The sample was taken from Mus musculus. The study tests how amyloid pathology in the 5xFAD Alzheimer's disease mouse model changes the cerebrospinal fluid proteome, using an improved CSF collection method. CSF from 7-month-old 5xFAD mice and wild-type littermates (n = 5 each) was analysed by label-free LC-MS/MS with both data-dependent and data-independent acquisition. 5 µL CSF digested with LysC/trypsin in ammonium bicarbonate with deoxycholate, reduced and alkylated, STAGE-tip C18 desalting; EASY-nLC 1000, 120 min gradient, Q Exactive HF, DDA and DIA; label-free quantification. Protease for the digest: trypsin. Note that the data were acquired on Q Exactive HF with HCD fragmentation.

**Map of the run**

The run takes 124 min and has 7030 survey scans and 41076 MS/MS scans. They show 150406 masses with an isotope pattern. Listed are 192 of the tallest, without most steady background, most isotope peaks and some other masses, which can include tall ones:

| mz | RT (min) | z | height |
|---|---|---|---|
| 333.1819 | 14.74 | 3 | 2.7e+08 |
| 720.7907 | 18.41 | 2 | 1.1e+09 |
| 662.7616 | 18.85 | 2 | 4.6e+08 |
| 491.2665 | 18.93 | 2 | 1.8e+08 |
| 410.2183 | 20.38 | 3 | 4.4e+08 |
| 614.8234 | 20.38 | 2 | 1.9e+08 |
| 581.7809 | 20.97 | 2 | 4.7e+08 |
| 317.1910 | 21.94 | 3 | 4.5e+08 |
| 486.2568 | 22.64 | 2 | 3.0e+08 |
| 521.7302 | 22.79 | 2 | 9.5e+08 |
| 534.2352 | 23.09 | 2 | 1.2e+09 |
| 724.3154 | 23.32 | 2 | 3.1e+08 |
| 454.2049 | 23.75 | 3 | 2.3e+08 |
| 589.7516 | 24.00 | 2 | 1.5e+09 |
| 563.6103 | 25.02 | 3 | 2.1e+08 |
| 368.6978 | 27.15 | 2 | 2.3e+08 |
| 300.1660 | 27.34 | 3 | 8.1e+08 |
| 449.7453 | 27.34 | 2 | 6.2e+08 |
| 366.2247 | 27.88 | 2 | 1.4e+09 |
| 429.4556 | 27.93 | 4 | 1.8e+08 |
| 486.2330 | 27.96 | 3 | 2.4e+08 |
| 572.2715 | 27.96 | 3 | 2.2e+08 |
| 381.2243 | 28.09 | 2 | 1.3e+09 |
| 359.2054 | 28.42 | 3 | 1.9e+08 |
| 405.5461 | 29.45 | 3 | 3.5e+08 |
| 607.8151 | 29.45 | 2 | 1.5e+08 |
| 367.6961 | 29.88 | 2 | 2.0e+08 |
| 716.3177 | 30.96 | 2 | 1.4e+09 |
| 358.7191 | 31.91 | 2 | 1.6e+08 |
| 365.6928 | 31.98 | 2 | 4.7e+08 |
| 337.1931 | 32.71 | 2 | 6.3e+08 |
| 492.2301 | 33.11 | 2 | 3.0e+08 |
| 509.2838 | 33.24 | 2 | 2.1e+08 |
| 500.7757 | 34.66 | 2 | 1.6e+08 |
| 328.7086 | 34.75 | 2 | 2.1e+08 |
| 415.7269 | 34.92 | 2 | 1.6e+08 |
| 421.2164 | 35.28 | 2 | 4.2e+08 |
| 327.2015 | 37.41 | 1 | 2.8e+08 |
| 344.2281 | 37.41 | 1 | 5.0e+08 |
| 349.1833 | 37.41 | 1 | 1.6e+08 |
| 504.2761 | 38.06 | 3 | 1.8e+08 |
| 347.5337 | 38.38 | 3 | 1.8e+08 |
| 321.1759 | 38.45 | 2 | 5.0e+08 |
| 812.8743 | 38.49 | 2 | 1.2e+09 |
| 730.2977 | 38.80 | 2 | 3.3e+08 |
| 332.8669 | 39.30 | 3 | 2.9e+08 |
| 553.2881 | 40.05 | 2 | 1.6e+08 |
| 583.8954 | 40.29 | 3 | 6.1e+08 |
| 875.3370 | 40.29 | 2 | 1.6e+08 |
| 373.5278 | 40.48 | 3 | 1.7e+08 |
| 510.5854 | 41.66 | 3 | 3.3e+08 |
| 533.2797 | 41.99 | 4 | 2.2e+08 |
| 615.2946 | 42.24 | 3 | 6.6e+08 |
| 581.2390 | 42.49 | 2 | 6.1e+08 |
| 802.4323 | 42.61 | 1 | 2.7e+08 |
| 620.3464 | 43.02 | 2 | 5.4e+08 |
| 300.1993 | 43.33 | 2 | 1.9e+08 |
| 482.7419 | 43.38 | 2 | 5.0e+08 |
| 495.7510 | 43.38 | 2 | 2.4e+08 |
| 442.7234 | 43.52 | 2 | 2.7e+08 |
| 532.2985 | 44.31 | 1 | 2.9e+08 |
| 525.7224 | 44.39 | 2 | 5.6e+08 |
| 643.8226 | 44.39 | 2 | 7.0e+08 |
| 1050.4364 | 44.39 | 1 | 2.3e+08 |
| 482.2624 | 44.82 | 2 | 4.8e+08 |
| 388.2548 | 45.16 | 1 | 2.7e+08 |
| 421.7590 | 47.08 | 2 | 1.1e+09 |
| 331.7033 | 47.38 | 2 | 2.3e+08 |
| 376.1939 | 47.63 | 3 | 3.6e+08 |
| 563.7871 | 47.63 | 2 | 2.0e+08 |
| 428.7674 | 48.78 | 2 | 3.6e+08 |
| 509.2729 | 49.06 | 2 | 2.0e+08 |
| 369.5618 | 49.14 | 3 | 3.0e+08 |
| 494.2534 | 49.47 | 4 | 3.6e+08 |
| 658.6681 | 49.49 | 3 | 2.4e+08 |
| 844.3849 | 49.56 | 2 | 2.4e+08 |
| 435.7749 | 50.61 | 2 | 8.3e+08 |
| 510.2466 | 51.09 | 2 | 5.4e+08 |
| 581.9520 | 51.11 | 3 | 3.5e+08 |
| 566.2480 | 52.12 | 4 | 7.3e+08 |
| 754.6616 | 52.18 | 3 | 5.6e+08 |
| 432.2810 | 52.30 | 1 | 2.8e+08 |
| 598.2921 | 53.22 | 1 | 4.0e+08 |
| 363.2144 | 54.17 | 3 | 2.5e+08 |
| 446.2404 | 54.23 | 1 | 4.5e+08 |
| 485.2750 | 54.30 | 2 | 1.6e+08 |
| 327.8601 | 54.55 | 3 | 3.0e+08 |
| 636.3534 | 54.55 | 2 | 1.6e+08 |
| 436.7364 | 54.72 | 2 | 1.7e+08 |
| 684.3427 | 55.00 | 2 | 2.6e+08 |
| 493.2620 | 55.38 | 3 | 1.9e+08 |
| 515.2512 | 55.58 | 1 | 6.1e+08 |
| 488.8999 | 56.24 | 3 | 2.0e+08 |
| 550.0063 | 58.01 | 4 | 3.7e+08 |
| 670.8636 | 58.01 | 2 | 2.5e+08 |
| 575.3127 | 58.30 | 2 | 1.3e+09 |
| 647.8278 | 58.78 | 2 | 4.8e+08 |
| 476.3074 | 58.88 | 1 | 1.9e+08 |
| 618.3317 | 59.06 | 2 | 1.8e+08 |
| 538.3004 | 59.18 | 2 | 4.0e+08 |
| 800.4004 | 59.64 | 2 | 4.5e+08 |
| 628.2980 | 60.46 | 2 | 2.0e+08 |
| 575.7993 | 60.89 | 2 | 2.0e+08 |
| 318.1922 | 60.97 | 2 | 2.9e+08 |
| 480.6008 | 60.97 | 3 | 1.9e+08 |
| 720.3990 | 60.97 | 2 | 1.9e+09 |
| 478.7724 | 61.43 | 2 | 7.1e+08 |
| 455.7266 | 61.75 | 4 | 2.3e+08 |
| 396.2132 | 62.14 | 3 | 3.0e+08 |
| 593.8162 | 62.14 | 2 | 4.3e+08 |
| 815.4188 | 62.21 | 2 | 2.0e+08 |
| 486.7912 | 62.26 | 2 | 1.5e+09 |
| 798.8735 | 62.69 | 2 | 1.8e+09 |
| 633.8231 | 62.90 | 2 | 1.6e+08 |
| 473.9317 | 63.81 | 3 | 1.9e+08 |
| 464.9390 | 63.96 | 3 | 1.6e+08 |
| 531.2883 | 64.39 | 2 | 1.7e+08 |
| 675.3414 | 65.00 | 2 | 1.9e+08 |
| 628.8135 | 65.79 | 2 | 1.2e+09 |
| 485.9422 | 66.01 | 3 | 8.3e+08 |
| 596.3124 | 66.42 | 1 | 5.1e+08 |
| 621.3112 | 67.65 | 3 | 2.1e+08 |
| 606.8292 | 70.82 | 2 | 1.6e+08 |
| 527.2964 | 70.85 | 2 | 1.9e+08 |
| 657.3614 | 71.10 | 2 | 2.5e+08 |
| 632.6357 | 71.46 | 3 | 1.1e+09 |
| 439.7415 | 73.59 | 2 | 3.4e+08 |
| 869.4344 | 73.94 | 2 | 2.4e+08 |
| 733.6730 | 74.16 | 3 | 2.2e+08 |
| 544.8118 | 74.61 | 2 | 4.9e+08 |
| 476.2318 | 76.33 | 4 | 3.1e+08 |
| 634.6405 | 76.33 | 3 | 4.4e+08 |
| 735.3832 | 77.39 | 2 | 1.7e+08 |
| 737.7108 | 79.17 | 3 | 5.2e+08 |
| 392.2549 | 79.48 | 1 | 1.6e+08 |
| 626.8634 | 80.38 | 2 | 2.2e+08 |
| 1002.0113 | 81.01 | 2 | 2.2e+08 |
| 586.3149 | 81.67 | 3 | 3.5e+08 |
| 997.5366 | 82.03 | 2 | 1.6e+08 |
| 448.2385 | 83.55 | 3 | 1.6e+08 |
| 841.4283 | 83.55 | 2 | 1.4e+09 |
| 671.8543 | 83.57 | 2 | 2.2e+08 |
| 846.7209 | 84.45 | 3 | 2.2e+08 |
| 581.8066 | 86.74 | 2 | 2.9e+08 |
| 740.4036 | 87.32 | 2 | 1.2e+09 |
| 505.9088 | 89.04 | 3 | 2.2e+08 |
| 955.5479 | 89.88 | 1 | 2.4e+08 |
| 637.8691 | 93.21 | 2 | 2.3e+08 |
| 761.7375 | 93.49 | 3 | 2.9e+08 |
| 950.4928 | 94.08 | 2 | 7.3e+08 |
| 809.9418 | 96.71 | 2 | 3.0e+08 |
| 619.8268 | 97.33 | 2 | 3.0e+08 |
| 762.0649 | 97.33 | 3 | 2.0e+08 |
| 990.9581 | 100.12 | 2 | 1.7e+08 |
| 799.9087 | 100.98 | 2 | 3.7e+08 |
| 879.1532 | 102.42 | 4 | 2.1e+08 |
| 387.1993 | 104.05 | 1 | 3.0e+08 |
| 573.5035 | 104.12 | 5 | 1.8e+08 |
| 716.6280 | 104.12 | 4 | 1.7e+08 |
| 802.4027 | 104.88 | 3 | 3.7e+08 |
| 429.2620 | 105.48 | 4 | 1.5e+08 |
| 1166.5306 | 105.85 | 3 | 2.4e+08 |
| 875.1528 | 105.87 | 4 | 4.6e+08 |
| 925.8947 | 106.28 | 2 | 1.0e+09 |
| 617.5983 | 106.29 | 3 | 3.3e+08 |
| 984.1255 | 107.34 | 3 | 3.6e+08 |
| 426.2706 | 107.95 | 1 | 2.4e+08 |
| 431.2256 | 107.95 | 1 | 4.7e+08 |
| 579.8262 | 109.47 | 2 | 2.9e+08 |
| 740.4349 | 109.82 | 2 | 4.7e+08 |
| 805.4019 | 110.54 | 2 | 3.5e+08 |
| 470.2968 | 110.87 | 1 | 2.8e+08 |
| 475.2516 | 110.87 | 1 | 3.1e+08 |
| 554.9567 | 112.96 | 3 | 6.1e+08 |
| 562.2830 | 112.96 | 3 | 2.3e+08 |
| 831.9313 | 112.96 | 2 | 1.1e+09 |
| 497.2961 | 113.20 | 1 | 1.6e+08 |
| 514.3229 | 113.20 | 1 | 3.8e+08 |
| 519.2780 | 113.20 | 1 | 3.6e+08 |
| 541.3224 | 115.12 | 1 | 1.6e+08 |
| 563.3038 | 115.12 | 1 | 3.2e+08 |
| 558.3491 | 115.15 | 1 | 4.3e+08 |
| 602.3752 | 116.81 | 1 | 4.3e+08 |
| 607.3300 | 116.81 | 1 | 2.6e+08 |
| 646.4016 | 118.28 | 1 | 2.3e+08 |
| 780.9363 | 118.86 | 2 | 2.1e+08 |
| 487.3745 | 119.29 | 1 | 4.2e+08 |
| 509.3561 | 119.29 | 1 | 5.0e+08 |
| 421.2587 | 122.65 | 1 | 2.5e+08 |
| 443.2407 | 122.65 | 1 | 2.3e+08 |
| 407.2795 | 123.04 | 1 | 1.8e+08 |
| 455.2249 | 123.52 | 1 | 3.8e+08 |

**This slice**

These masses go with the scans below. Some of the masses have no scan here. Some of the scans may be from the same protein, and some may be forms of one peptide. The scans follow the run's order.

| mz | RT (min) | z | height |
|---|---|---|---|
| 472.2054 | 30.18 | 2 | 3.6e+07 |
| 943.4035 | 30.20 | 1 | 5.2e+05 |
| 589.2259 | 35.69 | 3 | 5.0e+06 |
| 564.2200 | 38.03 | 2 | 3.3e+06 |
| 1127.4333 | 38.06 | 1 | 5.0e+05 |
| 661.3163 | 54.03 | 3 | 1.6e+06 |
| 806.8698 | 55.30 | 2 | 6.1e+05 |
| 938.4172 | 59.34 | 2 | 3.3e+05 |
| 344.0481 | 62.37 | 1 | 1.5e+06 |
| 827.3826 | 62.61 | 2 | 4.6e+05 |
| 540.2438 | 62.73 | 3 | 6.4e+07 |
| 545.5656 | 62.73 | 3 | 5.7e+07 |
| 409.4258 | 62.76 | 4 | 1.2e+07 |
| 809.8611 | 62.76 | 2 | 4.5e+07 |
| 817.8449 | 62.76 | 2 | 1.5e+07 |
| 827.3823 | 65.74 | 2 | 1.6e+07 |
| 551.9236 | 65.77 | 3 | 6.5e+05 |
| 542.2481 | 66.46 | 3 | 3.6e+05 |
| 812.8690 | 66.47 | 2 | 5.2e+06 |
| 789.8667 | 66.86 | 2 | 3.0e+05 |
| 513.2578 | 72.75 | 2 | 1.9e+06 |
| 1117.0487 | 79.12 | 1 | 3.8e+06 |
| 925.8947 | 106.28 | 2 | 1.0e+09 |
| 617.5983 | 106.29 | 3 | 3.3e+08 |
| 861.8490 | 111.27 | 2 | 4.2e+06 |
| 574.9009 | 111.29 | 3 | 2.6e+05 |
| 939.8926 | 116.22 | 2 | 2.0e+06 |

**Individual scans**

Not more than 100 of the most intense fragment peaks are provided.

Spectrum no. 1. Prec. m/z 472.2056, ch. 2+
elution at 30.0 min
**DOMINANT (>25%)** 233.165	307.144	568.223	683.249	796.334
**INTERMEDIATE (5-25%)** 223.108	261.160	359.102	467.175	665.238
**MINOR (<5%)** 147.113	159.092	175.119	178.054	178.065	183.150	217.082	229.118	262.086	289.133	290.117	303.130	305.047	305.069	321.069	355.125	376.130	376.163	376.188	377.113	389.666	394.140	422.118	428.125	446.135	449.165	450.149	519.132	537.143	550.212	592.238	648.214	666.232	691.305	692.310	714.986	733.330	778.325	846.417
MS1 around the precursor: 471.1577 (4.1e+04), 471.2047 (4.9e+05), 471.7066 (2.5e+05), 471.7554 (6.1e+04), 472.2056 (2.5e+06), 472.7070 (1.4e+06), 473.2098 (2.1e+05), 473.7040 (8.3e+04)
Assigned peaks: 147.113 [y_1], 217.082 [int DT], 229.118 [int LD], 233.165 [a_2], 261.160 [b_2], 262.086 [int TC[Carbamidomethyl]], 289.133 [y_2-H2O], 290.117 [y_2-NH3], 307.144 [y_2], 321.069 [int C[Carbamidomethyl]C[Carbamidomethyl]], 359.102 [int DTC[Carbamidomethyl]-H2O], 376.188 [b_3], 377.113 [int DTC[Carbamidomethyl]], 389.666 [y_6-H2O++], 422.118 [int TC[Carbamidomethyl]C[Carbamidomethyl]], 449.165 [y_3-H2O], 450.149 [y_3-NH3], 467.175 [y_3], 537.143 [int DTC[Carbamidomethyl]C[Carbamidomethyl]], 550.212 [y_4-H2O], 568.223 [y_4], 665.238 [y_5-H2O], 683.249 [y_5], 778.325 [y_6-H2O], 796.334 [y_6]
What it could be: {"FLDTC[Carbamidomethyl]C[Carbamidomethyl]K": "99%"}
Source protein: Albumin (Alb, P07724)

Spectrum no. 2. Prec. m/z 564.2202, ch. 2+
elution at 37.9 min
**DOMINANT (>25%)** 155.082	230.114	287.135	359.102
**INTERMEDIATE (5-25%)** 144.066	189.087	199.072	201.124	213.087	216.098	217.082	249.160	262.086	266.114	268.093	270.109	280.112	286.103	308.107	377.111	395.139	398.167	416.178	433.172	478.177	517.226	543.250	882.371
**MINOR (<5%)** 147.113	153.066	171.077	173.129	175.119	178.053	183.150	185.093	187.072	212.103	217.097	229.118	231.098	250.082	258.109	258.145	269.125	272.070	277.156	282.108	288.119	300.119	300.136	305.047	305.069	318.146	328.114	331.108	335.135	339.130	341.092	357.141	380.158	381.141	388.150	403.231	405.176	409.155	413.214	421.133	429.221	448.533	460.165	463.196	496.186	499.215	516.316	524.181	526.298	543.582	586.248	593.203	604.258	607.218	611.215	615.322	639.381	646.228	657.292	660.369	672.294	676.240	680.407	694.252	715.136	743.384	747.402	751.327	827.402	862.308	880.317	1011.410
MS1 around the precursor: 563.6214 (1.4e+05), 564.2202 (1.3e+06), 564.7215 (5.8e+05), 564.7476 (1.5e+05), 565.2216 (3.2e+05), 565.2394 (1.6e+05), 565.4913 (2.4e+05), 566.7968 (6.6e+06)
Assigned peaks: 155.082 [int GP], 187.072 [int EG], 189.087 [a_2], 199.072 [b_2-H2O], 212.103 [y_2-H2O], 213.087 [y_2-NH3], 217.082 [b_2], 230.114 [y_2], 231.098 [int TE], 262.086 [int TC[Carbamidomethyl]], 269.125 [y_3-H2O], 270.109 [y_3-NH3], 280.112 [int C[Carbamidomethyl]F-CO], 287.135 [y_3], 288.119 [int TEG], 308.107 [int C[Carbamidomethyl]F], 359.102 [b_3-H2O], 377.111 [b_3], 395.139 [int C[Carbamidomethyl]FS], 398.167 [y_4-H2O], 409.155 [int TC[Carbamidomethyl]F], 416.178 [y_4], 496.186 [a_4], 499.215 [y_5-H2O], 517.226 [y_5], 524.181 [b_4], 586.248 [y_6-H2O], 593.203 [b_5-H2O], 604.258 [y_6], 611.215 [b_5], 694.252 [b_6-H2O], 751.327 [y_7], 880.317 [b_8-H2O]
What it could be: {"DTC[Carbamidomethyl]FSTEGPN": "99%"}
Source protein: Albumin (Alb, P07724)

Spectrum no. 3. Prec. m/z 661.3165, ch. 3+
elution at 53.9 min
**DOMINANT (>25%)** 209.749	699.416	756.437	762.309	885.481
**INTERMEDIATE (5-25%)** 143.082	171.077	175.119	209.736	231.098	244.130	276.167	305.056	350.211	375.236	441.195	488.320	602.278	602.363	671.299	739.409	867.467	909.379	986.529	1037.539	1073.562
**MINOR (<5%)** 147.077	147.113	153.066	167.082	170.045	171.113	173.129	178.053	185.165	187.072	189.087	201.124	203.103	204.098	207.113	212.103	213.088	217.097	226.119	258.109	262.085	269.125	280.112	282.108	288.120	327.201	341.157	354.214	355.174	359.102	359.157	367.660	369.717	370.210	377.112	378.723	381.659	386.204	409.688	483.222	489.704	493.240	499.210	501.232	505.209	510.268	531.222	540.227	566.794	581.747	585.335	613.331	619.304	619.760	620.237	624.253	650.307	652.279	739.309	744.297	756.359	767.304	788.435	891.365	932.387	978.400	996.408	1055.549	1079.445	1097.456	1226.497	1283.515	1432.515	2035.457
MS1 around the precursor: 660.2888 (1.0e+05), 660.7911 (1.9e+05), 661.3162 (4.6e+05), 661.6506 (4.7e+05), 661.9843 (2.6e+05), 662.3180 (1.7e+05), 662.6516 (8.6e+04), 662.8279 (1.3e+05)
Assigned peaks: 143.082 [b_2], 171.077 [int ST-H2O], 173.129 [int VT-CO], 175.119 [y_1], 187.072 [int AD], 189.087 [int ST], 201.124 [int VT], 203.103 [int TE-CO], 212.103 [int PN], 213.088 [int TE-H2O], 231.098 [int TE], 244.130 [int DK], 258.109 [b_3], 262.085 [int TC[Carbamidomethyl]], 269.125 [int GPN], 276.167 [y_2], 288.120 [int TEG], 327.201 [int NLV], 350.211 [y_6++], 359.102 [int DTC[Carbamidomethyl]-H2O], 359.157 [int DKD], 369.717 [y_7-H2O++], 370.210 [y_7-NH3++], 375.236 [y_3], 377.112 [int DTC[Carbamidomethyl]], 378.723 [y_7++], 381.659 [b_7++], 386.204 [b_4], 483.222 [b_5-H2O], 488.320 [y_4], 489.704 [b_9-H2O++], 501.232 [b_5], 505.209 [int KDTC[Carbamidomethyl]], 540.227 [b_10-H2O++], 585.335 [y_5-NH3], 602.278 [b_6], 602.363 [y_5], 699.416 [y_6], 739.409 [y_7-NH3], 744.297 [b_7-H2O], 756.437 [y_7], 762.309 [b_7], 867.467 [y_8-H2O], 885.481 [y_8], 891.365 [b_8-H2O], 909.379 [b_8], 978.400 [b_9-H2O], 986.529 [y_9], 996.408 [b_9], 1055.549 [y_10-H2O], 1073.562 [y_10], 1079.445 [b_10-H2O], 1097.456 [b_10], 1226.497 [b_11], 1283.515 [b_12]
What it could be: {"AADKDTC[Carbamidomethyl]FSTEGPNLVTR": "99%"}
Source protein: Albumin (Alb, P07724)

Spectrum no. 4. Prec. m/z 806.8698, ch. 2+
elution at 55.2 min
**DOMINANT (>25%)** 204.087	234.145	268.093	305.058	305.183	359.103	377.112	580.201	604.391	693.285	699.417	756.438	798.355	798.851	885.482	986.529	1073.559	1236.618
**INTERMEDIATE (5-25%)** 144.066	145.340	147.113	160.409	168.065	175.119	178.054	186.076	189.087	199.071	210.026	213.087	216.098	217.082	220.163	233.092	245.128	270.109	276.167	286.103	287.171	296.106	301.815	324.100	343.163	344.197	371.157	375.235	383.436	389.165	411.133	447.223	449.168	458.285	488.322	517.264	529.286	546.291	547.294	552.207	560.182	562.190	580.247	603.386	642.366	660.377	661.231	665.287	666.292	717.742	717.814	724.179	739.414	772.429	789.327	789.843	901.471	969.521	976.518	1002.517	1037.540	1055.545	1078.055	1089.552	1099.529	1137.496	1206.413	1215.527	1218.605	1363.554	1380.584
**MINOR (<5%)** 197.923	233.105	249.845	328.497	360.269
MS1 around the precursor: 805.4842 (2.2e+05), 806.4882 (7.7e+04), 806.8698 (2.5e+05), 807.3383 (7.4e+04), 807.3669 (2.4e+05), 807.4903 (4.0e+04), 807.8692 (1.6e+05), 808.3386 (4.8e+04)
Assigned peaks: none
What it could be: no reliable match

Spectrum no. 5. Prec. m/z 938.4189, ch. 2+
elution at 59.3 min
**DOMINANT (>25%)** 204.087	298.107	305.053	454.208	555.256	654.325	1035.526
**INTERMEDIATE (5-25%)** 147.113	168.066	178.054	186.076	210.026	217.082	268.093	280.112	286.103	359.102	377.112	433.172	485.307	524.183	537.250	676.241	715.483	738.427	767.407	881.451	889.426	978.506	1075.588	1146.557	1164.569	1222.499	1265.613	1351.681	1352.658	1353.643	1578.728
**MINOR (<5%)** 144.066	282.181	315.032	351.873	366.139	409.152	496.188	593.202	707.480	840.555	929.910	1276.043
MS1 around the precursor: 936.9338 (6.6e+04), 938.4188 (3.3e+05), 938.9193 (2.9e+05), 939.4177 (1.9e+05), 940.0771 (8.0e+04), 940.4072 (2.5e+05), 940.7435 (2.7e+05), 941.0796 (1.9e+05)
Compared with scan 2, the neutral mass is about 748.40 Da heavier. The peaks in common include that scan's b_2, b_3 and b_4. Shifted by that mass: scan 2's y_2 to 978.506 (y_8 here), y_3 to 1035.526 (y_9 here), y_4 to 1164.569 (y_10 here), y_5 to 1265.613 (y_11 here), y_6 to 1352.658 (y_12 here).
Assigned peaks: 147.113 [y_1], 217.082 [b_2], 298.107 [y_2], 359.102 [b_3-H2O], 377.112 [b_3], 409.152 [int TC[Carbamidomethyl]F], 454.208 [y_3], 496.188 [a_4], 524.183 [b_4], 537.250 [y_4-H2O], 555.256 [y_4], 593.202 [b_5-H2O], 654.325 [y_5], 767.407 [y_6], 881.451 [y_7], 929.910 [precursor-NH3++], 978.506 [y_8], 1035.526 [y_9], 1146.557 [y_10-H2O], 1164.569 [y_10], 1222.499 [b_11], 1265.613 [y_11], 1352.658 [y_12], 1578.728 [b_14]
What it could be: {"DTC[Carbamidomethyl]FSTEGPNLVTRC[Trioxidation]K": "90%"}
Source protein: Albumin (Alb, P07724)

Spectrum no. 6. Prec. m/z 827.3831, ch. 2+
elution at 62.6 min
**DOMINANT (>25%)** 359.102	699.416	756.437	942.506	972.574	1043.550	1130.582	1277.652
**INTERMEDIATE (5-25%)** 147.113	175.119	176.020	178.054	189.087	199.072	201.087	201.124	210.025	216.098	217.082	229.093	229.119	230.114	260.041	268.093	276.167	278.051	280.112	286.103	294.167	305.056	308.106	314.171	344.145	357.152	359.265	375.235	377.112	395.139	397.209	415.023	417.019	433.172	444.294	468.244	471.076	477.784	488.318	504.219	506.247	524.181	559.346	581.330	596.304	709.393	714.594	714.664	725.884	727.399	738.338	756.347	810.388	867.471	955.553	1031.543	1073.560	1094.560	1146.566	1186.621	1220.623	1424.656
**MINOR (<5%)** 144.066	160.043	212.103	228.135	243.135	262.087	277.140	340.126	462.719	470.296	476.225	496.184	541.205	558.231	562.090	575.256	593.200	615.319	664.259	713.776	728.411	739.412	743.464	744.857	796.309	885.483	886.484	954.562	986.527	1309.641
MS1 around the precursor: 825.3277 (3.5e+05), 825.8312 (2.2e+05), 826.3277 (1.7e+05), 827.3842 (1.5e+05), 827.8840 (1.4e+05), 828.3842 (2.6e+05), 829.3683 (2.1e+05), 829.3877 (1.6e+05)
Relative to scan 3, the neutral mass is about 328.18 Da lighter. The peaks in common include scan 3's y_1, y_2, y_3, y_4, y_6 and y_7.
Assigned peaks: 175.119 [y_1], 189.087 [a_2], 199.072 [b_2-H2O], 201.124 [int VT], 212.103 [int PN], 217.082 [b_2], 228.135 [int NL], 262.087 [int TC[Carbamidomethyl]], 276.167 [y_2], 280.112 [int C[Carbamidomethyl]F-CO], 308.106 [int C[Carbamidomethyl]F], 359.102 [b_3-H2O], 375.235 [y_3], 377.112 [b_3], 395.139 [int C[Carbamidomethyl]FS], 488.318 [y_4], 496.184 [a_4], 524.181 [b_4], 593.200 [b_5-H2O], 699.416 [y_6], 739.412 [y_7-NH3], 756.437 [y_7], 942.506 [y_8], 1043.550 [y_9], 1130.582 [y_10], 1277.652 [y_11]
What it could be: {"DTC[Carbamidomethyl]FSTE[Carbamidomethyl]GPNLVTR": "70%"}
Source protein: Albumin (Alb, P07724), if the peptide is right

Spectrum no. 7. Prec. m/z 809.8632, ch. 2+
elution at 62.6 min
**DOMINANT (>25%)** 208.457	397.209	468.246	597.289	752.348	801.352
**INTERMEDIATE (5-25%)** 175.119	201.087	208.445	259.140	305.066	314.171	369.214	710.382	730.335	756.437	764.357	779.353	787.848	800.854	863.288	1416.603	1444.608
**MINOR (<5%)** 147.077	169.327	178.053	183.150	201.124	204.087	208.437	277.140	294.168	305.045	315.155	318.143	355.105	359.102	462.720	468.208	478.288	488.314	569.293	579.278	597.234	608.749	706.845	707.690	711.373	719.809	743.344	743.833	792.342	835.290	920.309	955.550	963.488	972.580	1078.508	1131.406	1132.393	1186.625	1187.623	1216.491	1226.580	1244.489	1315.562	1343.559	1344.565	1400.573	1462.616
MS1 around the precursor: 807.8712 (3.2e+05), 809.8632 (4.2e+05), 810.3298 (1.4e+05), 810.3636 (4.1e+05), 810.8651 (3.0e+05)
Assigned peaks: none
What it could be: not identified

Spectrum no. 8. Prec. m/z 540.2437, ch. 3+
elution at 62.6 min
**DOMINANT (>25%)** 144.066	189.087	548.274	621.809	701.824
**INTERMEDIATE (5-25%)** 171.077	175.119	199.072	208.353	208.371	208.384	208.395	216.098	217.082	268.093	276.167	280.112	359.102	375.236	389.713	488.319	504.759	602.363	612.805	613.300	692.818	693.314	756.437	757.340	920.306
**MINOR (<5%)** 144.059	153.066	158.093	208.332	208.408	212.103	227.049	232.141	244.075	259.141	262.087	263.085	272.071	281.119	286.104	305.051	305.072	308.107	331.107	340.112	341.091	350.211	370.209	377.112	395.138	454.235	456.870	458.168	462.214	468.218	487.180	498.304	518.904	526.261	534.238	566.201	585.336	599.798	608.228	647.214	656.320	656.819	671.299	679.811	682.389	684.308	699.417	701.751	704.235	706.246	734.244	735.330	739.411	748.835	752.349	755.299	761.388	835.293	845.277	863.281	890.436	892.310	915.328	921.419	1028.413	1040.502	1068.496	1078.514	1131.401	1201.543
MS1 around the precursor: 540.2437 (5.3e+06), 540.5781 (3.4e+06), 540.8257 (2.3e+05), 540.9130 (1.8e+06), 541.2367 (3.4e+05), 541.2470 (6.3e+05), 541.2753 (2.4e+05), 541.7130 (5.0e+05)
Compared with scan 3, this peptide measures about 363.22 Da lighter. Shared peaks include that scan's y_1, y_2, y_3, y_4, y_5, y_6, y_6++ and y_7. Moved by the same mass: that scan's b_11 to 863.281 (b_7 here), b_12 to 920.306 (b_8 here).
Assigned peaks: 158.093 [y_1-NH3], 175.119 [y_1], 189.087 [a_2], 199.072 [b_2-H2O], 212.103 [int PN], 217.082 [b_2], 244.075 [int TC[Carbamidomethyl]-H2O], 259.141 [y_2-NH3], 262.087 [int TC[Carbamidomethyl]], 276.167 [y_2], 280.112 [int C[Carbamidomethyl]F-CO], 308.107 [int C[Carbamidomethyl]F], 340.112 [int STE[Cation:Na]], 350.211 [y_6++], 359.102 [b_3-H2O], 370.209 [y_7-NH3++], 375.236 [y_3], 377.112 [b_3], 395.138 [int C[Carbamidomethyl]FS], 454.235 [y_8++], 468.218 [y_12+++], 487.180 [int FSTE[Cation:Na]], 488.319 [y_4], 504.759 [y_9++], 534.238 [precursor-H2O+++], 548.274 [y_10++], 585.336 [y_5-NH3], 602.363 [y_5], 612.805 [y_11-H2O++], 613.300 [y_11-NH3++], 621.809 [y_11++], 682.389 [y_6-NH3], 692.818 [y_12-H2O++], 693.314 [y_12-NH3++], 699.417 [y_6], 701.824 [y_12++], 739.411 [y_7-NH3], 752.349 [y_13++], 756.437 [y_7], 835.293 [a_7], 845.277 [b_7-H2O], 863.281 [b_7], 890.436 [y_8-NH3], 892.310 [a_8], 920.306 [b_8], 1078.514 [y_10-NH3], 1131.401 [b_10]
What it could be: {"DTC[Carbamidomethyl]FSTEGPNLVTR with a sodium ion in place of a proton (+21.982 Da) (unlocalised)": "90%"}
Source protein: Albumin (Alb, P07724)

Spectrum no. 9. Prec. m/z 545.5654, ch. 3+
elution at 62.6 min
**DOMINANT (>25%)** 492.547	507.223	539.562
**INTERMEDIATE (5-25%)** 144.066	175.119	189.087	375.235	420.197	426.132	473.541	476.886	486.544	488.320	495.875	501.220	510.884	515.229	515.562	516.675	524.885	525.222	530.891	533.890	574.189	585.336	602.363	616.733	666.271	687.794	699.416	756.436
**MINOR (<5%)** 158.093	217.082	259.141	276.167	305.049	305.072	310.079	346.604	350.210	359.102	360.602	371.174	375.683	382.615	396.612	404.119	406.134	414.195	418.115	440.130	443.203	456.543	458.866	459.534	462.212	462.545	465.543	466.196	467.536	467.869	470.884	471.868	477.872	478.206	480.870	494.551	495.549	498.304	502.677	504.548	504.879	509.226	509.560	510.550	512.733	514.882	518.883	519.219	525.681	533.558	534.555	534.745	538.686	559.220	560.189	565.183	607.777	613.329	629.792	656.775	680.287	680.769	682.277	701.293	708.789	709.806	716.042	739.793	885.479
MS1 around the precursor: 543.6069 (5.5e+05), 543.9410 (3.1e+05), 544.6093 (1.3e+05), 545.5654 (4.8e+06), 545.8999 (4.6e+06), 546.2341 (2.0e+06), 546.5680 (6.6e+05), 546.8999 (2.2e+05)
Relative to scan 8, the neutral mass is about 15.97 Da heavier. The peaks in common include scan 8's y_1, y_2, y_3, y_4, y_5, y_6, y_6++ and y_7. Shifted by that mass, divided by the ion's charge: scan 8's y_8++ to 462.212, y_11++ to 629.792, y_12++ to 709.806, y_12+++ to 473.541.
Assigned peaks: 158.093 [y_1-NH3], 175.119 [y_1], 189.087 [a_2], 217.082 [b_2], 259.141 [y_2-NH3], 276.167 [y_2], 350.210 [y_6++], 359.102 [b_3-H2O], 375.235 [y_3], 420.197 [y_11+++], 462.212 [y_8++], 473.541 [y_12+++], 488.320 [y_4], 507.223 [y_13+++], 539.562 [precursor-H2O+++], 585.336 [y_5-NH3], 602.363 [y_5], 629.792 [y_11++], 699.416 [y_6], 701.293 [y_12-NH3++], 709.806 [y_12++], 756.436 [y_7]
What it could be: {"DTC[Carbamidomethyl]FSTEGPNLVTR and a calcium ion in place of two protons (+37.947 Da), position not fixed by the fragments": "90%"}
Source protein: Albumin (Alb, P07724)

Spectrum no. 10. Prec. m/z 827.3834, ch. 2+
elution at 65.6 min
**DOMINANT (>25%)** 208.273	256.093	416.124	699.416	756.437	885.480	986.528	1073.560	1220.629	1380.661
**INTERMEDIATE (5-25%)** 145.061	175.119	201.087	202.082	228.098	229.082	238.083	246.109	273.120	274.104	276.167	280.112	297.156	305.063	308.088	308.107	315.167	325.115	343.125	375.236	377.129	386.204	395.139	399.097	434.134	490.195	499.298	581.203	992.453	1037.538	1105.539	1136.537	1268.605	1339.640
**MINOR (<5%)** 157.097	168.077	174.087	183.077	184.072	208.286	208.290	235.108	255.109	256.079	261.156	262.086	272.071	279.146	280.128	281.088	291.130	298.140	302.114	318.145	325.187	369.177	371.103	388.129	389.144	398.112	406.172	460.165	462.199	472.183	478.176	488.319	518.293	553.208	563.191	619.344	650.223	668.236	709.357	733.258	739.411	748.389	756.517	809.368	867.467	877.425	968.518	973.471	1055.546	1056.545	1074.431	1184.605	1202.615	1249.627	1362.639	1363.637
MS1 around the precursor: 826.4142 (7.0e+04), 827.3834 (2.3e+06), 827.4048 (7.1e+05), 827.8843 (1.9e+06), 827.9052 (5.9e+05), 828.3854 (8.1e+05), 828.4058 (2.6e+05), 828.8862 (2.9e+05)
Relative to scan 9, the neutral mass is about 19.08 Da heavier. Recurring here: that scan's y_1, y_2, y_3, y_4, y_6 and y_7.
Assigned peaks: 145.061 [a_1], 175.119 [y_1], 235.108 [int FS], 246.109 [a_2], 256.093 [b_2-H2O], 262.086 [int TC[Carbamidomethyl]], 274.104 [b_2], 276.167 [y_2], 280.112 [int C[Carbamidomethyl]F-CO], 308.107 [int C[Carbamidomethyl]F], 325.187 [int PNL], 375.236 [y_3], 377.129 [int C[Carbamidomethyl]FS-H2O], 395.139 [int C[Carbamidomethyl]FS], 416.124 [b_3-H2O], 434.134 [b_3], 488.319 [y_4], 553.208 [a_4], 563.191 [b_4-H2O], 581.203 [b_4], 650.223 [b_5-H2O], 668.236 [b_5], 699.416 [y_6], 739.411 [y_7-NH3], 756.437 [y_7], 867.467 [y_8-H2O], 885.480 [y_8], 968.518 [y_9-H2O], 986.528 [y_9], 1055.546 [y_10-H2O], 1056.545 [y_10-H2O iso1], 1073.560 [y_10], 1202.615 [y_11-H2O], 1220.629 [y_11], 1362.639 [y_12-H2O], 1363.637 [y_12-NH3], 1380.661 [y_12]
What it could be: {"[Carbamidomethyl]-DTC[Carbamidomethyl]FSTEGPNLVTR": "60%", "D[Carbamidomethyl]TC[Carbamidomethyl]FSTEGPNLVTR": "10%"}
Localization is not certain.
Source protein: Albumin (Alb, P07724), if the peptide is right

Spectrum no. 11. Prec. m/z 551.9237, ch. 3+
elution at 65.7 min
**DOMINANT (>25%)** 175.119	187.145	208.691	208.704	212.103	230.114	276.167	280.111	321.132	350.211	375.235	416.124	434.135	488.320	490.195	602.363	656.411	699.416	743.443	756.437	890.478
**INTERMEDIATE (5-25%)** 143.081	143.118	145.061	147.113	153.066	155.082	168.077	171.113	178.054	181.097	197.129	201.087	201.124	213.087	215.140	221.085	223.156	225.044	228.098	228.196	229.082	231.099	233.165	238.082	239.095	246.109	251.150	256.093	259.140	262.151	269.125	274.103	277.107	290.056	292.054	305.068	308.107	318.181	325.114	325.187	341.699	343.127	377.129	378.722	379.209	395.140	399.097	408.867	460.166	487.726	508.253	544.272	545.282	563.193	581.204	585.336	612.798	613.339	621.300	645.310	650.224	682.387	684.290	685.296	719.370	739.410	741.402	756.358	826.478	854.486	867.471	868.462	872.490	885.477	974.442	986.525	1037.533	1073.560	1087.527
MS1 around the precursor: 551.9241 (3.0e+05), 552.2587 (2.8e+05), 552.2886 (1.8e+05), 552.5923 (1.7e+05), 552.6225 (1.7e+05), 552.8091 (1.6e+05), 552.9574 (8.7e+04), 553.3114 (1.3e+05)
Against scan 9, this peptide measures about 19.07 Da heavier. Recurring here: that scan's y_1, y_2, y_3, y_4, y_5, y_6, y_6++ and y_7.
Assigned peaks: 145.061 [a_1], 155.082 [int GP], 175.119 [y_1], 201.124 [int VT], 212.103 [int PN], 213.087 [int TE-H2O], 231.099 [int TE], 246.109 [a_2], 256.093 [b_2-H2O], 259.140 [y_2-NH3], 269.125 [int GPN], 274.103 [b_2], 276.167 [y_2], 280.111 [int C[Carbamidomethyl]F-CO], 308.107 [int C[Carbamidomethyl]F], 325.187 [int PNL], 341.699 [y_6-NH3++], 350.211 [y_6++], 375.235 [y_3], 377.129 [int C[Carbamidomethyl]FS-H2O], 378.722 [y_7++], 395.140 [int C[Carbamidomethyl]FS], 416.124 [b_3-H2O], 434.135 [b_3], 488.320 [y_4], 563.193 [b_4-H2O], 581.204 [b_4], 585.336 [y_5-NH3], 602.363 [y_5], 650.224 [b_5-H2O], 682.387 [y_6-NH3], 699.416 [y_6], 739.410 [y_7-NH3], 756.437 [y_7], 867.471 [y_8-H2O], 868.462 [y_8-NH3], 885.477 [y_8], 986.525 [y_9], 1073.560 [y_10]
What it could be: {"[Carbamidomethyl]-DTC[Carbamidomethyl]FSTEGPNLVTR": "70%"}
Source protein: Albumin (Alb, P07724), if the peptide is right

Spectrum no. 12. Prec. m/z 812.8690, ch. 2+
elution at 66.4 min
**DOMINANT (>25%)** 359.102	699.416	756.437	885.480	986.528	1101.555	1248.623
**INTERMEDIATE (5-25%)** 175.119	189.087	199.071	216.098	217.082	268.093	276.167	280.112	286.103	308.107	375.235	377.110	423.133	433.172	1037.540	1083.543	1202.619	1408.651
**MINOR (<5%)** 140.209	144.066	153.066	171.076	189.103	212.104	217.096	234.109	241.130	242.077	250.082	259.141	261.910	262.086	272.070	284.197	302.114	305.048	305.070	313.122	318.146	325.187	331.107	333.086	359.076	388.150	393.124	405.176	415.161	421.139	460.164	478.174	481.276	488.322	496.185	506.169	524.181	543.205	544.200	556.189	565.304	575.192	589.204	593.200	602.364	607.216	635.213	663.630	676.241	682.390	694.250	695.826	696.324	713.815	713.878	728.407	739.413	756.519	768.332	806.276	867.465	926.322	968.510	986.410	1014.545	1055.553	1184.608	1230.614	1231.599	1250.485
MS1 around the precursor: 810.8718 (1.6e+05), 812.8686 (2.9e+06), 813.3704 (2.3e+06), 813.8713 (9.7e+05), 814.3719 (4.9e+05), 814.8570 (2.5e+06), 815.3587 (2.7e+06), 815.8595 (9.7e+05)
Against scan 8, the neutral mass is about 6.01 Da heavier. Recurring here: that scan's b_3, y_1, y_2, y_3, y_4, y_5, y_6 and y_7. Shifted by that mass: scan 8's b_8 to 926.322.
Assigned peaks: 175.119 [y_1], 189.087 [a_2], 199.071 [b_2-H2O], 212.104 [int PN], 217.082 [b_2], 259.141 [y_2-NH3], 262.086 [int TC[Carbamidomethyl]], 276.167 [y_2], 280.112 [int C[Carbamidomethyl]F-CO], 308.107 [int C[Carbamidomethyl]F], 325.187 [int PNL], 359.102 [b_3-H2O], 375.235 [y_3], 377.110 [b_3], 423.133 [int C[Carbamidomethyl]FS[Formyl]], 488.322 [y_4], 496.185 [a_4], 506.169 [b_4-H2O], 524.181 [b_4], 602.364 [y_5], 682.390 [y_6-NH3], 695.826 [y_12-H2O++], 696.324 [y_12-NH3++], 699.416 [y_6], 739.413 [y_7-NH3], 756.437 [y_7], 867.465 [y_8-H2O], 885.480 [y_8], 926.322 [b_8], 968.510 [y_9-H2O], 986.528 [y_9], 1083.543 [y_10-H2O], 1101.555 [y_10], 1230.614 [y_11-H2O], 1231.599 [y_11-NH3], 1248.623 [y_11], 1408.651 [y_12]
What it could be: {"DTC[Carbamidomethyl]FS[Formyl]TEGPNLVTR": "90%"}
Source protein: Albumin (Alb, P07724)

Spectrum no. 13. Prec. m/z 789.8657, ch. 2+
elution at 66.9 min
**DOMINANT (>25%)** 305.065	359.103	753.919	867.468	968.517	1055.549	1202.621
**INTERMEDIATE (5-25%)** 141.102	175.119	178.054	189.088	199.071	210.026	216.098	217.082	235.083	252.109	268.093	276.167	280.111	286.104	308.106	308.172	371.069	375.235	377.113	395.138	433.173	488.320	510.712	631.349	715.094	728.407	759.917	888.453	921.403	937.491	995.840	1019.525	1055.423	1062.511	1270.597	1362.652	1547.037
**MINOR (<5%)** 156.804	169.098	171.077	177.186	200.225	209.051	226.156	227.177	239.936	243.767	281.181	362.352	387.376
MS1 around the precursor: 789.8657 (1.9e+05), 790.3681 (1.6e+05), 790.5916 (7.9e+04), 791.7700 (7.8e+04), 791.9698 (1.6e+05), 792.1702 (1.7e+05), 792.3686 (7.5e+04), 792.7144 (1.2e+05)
Relative to scan 8, the neutral mass is about 39.99 Da lighter. The peaks in common include scan 8's b_2, b_3, y_1, y_2, y_3 and y_4.
Assigned peaks: 175.119 [y_1], 189.088 [a_2], 199.071 [b_2-H2O], 217.082 [b_2], 276.167 [y_2], 280.111 [int C[Carbamidomethyl]F-CO], 308.106 [int C[Carbamidomethyl]F], 359.103 [b_3-H2O], 375.235 [y_3], 377.113 [b_3], 395.138 [int C[Carbamidomethyl]FS], 488.320 [y_4], 867.468 [y_8], 968.517 [y_9], 1055.549 [y_10], 1202.621 [y_11], 1362.652 [y_12]
What it could be: {"DTC[Carbamidomethyl]FSTE[Dehydrated]GPNLVTR": "85%"}
Source protein: Albumin (Alb, P07724)

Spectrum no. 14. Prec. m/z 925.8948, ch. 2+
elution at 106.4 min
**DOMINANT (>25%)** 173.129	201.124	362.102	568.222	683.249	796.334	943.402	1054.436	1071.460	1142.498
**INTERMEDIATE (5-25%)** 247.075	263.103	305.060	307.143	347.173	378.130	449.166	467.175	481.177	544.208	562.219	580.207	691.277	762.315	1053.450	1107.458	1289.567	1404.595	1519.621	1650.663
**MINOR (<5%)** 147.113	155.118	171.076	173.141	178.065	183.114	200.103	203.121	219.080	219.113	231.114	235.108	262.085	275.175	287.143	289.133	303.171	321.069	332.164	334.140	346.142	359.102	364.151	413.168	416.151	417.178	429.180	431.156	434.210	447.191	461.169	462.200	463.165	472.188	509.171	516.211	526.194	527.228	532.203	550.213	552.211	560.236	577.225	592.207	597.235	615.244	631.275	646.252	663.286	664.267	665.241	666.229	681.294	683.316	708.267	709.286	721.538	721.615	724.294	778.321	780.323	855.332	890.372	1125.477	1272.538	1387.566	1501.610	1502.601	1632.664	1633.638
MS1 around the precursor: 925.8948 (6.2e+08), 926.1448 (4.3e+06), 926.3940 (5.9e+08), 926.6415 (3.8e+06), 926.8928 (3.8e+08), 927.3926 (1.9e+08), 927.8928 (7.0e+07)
Against scan 1, the neutral mass is about 907.38 Da heavier. Recurring here: that scan's y_1, y_2, y_3, y_4, y_5 and y_6.
Assigned peaks: 147.113 [y_1], 173.129 [a_2], 183.114 [b_2-H2O], 200.103 [int AQ], 201.124 [b_2], 219.080 [int MD-CO], 219.113 [int FA], 235.108 [int DF-CO], 247.075 [int MD], 262.085 [int TC[Carbamidomethyl]], 263.103 [int DF], 289.133 [y_2-H2O], 307.143 [y_2], 321.069 [int C[Carbamidomethyl]C[Carbamidomethyl]], 332.164 [b_3], 334.140 [int DFA], 346.142 [int VMD], 347.173 [int FAQ], 362.102 [int MDD], 378.130 [int DDF], 429.180 [b_4-H2O], 447.191 [b_4], 449.166 [y_3-H2O], 461.169 [int VMDD], 462.200 [int DFAQ], 467.175 [y_3], 509.171 [int MDDF], 527.228 [y_8-H2O++], 544.208 [b_5-H2O], 550.213 [y_4-H2O], 562.219 [b_5], 568.222 [y_4], 665.241 [y_5-H2O], 666.229 [y_5-NH3], 681.294 [a_6], 683.249 [y_5], 691.277 [b_6-H2O], 709.286 [b_6], 762.315 [b_7-H2O], 778.321 [y_6-H2O], 780.323 [b_7], 796.334 [y_6], 890.372 [b_8-H2O], 943.402 [y_7], 1053.450 [y_8-H2O], 1054.436 [y_8-NH3], 1071.460 [y_8], 1125.477 [y_9-NH3], 1142.498 [y_9], 1272.538 [y_10-NH3], 1289.567 [y_10], 1387.566 [y_11-NH3], 1404.595 [y_11], 1501.610 [y_12-H2O], 1502.601 [y_12-NH3], 1519.621 [y_12], 1632.664 [y_13-H2O], 1633.638 [y_13-NH3], 1650.663 [y_13]
What it could be: {"TVMDDFAQFLDTC[Carbamidomethyl]C[Carbamidomethyl]K": "99%"}
Source protein: Albumin (Alb, P07724)

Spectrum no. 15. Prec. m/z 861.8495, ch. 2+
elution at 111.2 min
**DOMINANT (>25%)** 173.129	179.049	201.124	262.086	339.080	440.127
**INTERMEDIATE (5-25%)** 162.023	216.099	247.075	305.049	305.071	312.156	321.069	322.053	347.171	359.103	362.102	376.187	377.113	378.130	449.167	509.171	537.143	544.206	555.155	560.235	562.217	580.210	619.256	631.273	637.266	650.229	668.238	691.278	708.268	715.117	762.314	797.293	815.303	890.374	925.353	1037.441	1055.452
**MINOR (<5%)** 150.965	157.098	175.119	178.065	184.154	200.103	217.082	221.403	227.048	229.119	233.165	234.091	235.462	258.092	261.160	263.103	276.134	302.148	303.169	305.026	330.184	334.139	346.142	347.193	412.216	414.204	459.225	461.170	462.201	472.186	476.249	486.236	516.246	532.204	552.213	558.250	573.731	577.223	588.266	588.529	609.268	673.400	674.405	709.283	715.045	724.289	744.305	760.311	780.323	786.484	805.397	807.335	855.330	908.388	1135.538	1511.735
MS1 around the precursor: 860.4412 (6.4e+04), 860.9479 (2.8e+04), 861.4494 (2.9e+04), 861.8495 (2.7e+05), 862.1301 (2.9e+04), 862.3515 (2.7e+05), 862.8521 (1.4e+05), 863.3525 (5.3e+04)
Relative to scan 14, this peptide measures about 128.09 Da lighter. The peaks in common include that scan's b_2, b_5, b_6 and b_7. Moved by the same mass: scan 14's y_2 to 179.049 (y_1 here), y_3 to 339.080 (y_2 here), y_4 to 440.127 (y_3 here), y_5 to 555.155 (y_4 here), y_6 to 668.238 (y_5 here).
Assigned peaks: 173.129 [a_2], 179.049 [y_1], 200.103 [int AQ], 201.124 [b_2], 217.082 [int DT], 229.119 [int LD], 233.165 [int FL-CO], 234.091 [int TC[Carbamidomethyl]-CO], 247.075 [int MD], 261.160 [int FL], 262.086 [int TC[Carbamidomethyl]], 263.103 [int DF], 276.134 [int QF], 321.069 [y_2-H2O], 334.139 [int DFA], 339.080 [y_2], 346.142 [int VMD], 347.171 [int FAQ], 359.103 [int DTC[Carbamidomethyl]-H2O], 362.102 [int MDD], 376.187 [int FLD], 377.113 [int DTC[Carbamidomethyl]], 378.130 [int DDF], 440.127 [y_3], 449.167 [int DDFA], 461.170 [int VMDD], 462.201 [int DFAQ], 509.171 [int MDDF], 537.143 [y_4-H2O], 544.206 [b_5-H2O], 555.155 [y_4], 562.217 [b_5], 650.229 [y_5-H2O], 668.238 [y_5], 691.278 [b_6-H2O], 709.283 [b_6], 762.314 [b_7-H2O], 780.323 [b_7], 797.293 [y_6-H2O], 815.303 [y_6], 890.374 [b_8-H2O], 908.388 [b_8], 925.353 [y_7-H2O], 1037.441 [b_9-H2O], 1055.452 [b_9]
What it could be: {"TVMDDFAQFLDTC[Carbamidomethyl]C[Carbamidomethyl]": "99%"}
Source protein: Albumin (Alb, P07724)

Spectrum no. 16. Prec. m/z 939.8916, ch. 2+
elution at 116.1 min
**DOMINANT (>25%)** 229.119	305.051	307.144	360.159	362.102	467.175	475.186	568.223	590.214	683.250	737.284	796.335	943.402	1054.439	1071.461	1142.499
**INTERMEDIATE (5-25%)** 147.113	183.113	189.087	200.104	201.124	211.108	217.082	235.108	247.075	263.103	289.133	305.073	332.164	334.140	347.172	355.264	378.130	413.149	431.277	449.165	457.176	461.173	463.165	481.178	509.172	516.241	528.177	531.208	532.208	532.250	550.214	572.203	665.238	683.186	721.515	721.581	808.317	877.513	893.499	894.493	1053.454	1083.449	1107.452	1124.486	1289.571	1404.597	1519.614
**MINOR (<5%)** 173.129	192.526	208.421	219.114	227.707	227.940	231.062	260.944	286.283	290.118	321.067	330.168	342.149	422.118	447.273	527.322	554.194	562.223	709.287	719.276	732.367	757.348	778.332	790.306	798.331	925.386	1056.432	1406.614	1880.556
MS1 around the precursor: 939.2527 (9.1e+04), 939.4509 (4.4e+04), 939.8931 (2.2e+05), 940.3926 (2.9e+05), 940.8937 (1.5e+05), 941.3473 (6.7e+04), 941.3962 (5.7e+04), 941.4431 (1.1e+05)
Against scan 14, the neutral mass is about 27.99 Da heavier. Shared peaks include that scan's y_5, y_6, y_7, y_8, y_9, y_10, y_11 and y_12. Shifted by that mass: that scan's b_2 to 229.119, b_3 to 360.159, b_4 to 475.186, b_5 to 590.214, b_6 to 737.284.
Assigned peaks: 147.113 [y_1], 189.087 [int DT-CO], 200.104 [int AQ], 201.124 [a_2], 211.108 [b_2-H2O], 217.082 [int DT], 219.114 [int FA], 229.119 [b_2], 231.062 [int DD], 235.108 [int DF-CO], 247.075 [int MD], 263.103 [int DF], 289.133 [y_2-H2O], 290.118 [y_2-NH3], 307.144 [y_2], 321.067 [int C[Carbamidomethyl]C[Carbamidomethyl]], 330.168 [int LDT], 332.164 [a_3], 334.140 [int DFA], 342.149 [b_3-H2O], 347.172 [int FAQ], 360.159 [b_3], 362.102 [int MDD], 378.130 [int DDF], 422.118 [int TC[Carbamidomethyl]C[Carbamidomethyl]], 449.165 [y_3-H2O], 457.176 [b_4-H2O], 461.173 [int VMDD], 467.175 [y_3], 475.186 [b_4], 509.172 [int MDDF], 550.214 [y_4-H2O], 562.223 [a_5], 568.223 [y_4], 572.203 [b_5-H2O], 590.214 [b_5], 665.238 [y_5-H2O], 683.250 [y_5], 709.287 [a_6], 719.276 [b_6-H2O], 737.284 [b_6], 790.306 [b_7-H2O], 796.335 [y_6], 808.317 [b_7], 925.386 [y_7-H2O], 943.402 [y_7], 1053.454 [y_8-H2O], 1054.439 [y_8-NH3], 1071.461 [y_8], 1083.449 [b_9], 1124.486 [y_9-H2O], 1142.499 [y_9], 1289.571 [y_10], 1404.597 [y_11], 1519.614 [y_12]
What it could be: {"[Formyl]-TVMDDFAQFLDTC[Carbamidomethyl]C[Carbamidomethyl]K": "90%"}
Source protein: Albumin (Alb, P07724)

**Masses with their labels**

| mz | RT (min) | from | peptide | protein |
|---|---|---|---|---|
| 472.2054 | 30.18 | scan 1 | FLDTC[Carbamidomethyl]C[Carbamidomethyl]K | Alb |
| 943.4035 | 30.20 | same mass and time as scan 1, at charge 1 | FLDTC[Carbamidomethyl]C[Carbamidomethyl]K | Alb |
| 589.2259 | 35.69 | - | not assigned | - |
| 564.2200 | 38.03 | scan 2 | DTC[Carbamidomethyl]FSTEGPN | Alb |
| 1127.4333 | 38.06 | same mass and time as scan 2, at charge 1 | DTC[Carbamidomethyl]FSTEGPN | Alb |
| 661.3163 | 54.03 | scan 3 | AADKDTC[Carbamidomethyl]FSTEGPNLVTR | Alb |
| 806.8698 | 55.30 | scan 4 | not assigned | - |
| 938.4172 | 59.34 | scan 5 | DTC[Carbamidomethyl]FSTEGPNLVTRC[Trioxidation]K | Alb |
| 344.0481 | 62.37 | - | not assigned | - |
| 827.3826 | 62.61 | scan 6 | DTC[Carbamidomethyl]FSTE[Carbamidomethyl]GPNLVTR (uncertain) | Alb, if the peptide is right |
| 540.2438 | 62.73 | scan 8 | DTC[Carbamidomethyl]FSTEGPNLVTR + a sodium ion in place of a proton (+21.982 Da) (site open) | Alb |
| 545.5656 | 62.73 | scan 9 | DTC[Carbamidomethyl]FSTEGPNLVTR and a calcium ion in place of two protons (+37.947 Da), position not fixed by the fragments | Alb |
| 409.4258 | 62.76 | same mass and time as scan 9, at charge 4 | DTC[Carbamidomethyl]FSTEGPNLVTR, carrying a calcium ion in place of two protons (+37.947 Da) at an undetermined site | Alb |
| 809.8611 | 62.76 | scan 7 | not assigned | - |
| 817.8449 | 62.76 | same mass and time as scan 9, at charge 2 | DTC[Carbamidomethyl]FSTEGPNLVTR, carrying a calcium ion in place of two protons (+37.947 Da) at an undetermined site | Alb |
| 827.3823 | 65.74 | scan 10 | [Carbamidomethyl]-DTC[Carbamidomethyl]FSTEGPNLVTR (uncertain) | Alb, if the peptide is right |
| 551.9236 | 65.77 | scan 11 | [Carbamidomethyl]-DTC[Carbamidomethyl]FSTEGPNLVTR (uncertain) | Alb, if the peptide is right |
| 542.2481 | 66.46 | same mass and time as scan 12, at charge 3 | DTC[Carbamidomethyl]FS[Formyl]TEGPNLVTR | Alb |
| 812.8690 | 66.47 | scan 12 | DTC[Carbamidomethyl]FS[Formyl]TEGPNLVTR | Alb |
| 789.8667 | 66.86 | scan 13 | DTC[Carbamidomethyl]FSTE[Dehydrated]GPNLVTR | Alb |
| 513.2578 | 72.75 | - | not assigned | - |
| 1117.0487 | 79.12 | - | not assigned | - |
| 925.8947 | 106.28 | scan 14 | TVMDDFAQFLDTC[Carbamidomethyl]C[Carbamidomethyl]K | Alb |
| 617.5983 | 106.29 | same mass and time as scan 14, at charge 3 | TVMDDFAQFLDTC[Carbamidomethyl]C[Carbamidomethyl]K | Alb |
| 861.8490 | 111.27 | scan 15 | TVMDDFAQFLDTC[Carbamidomethyl]C[Carbamidomethyl] | Alb |
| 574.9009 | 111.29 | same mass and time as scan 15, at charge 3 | TVMDDFAQFLDTC[Carbamidomethyl]C[Carbamidomethyl] | Alb |
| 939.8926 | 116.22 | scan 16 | [Formyl]-TVMDDFAQFLDTC[Carbamidomethyl]C[Carbamidomethyl]K | Alb |

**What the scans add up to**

- Scans 1, 2, 3, 5, 8, 9, 12, 13, 14, 15 and 16: 7 peptides of Albumin (Alb, P07724). These scans cover residues 570-604 of its 608 residues. Scans 6, 10 and 11 may belong here too.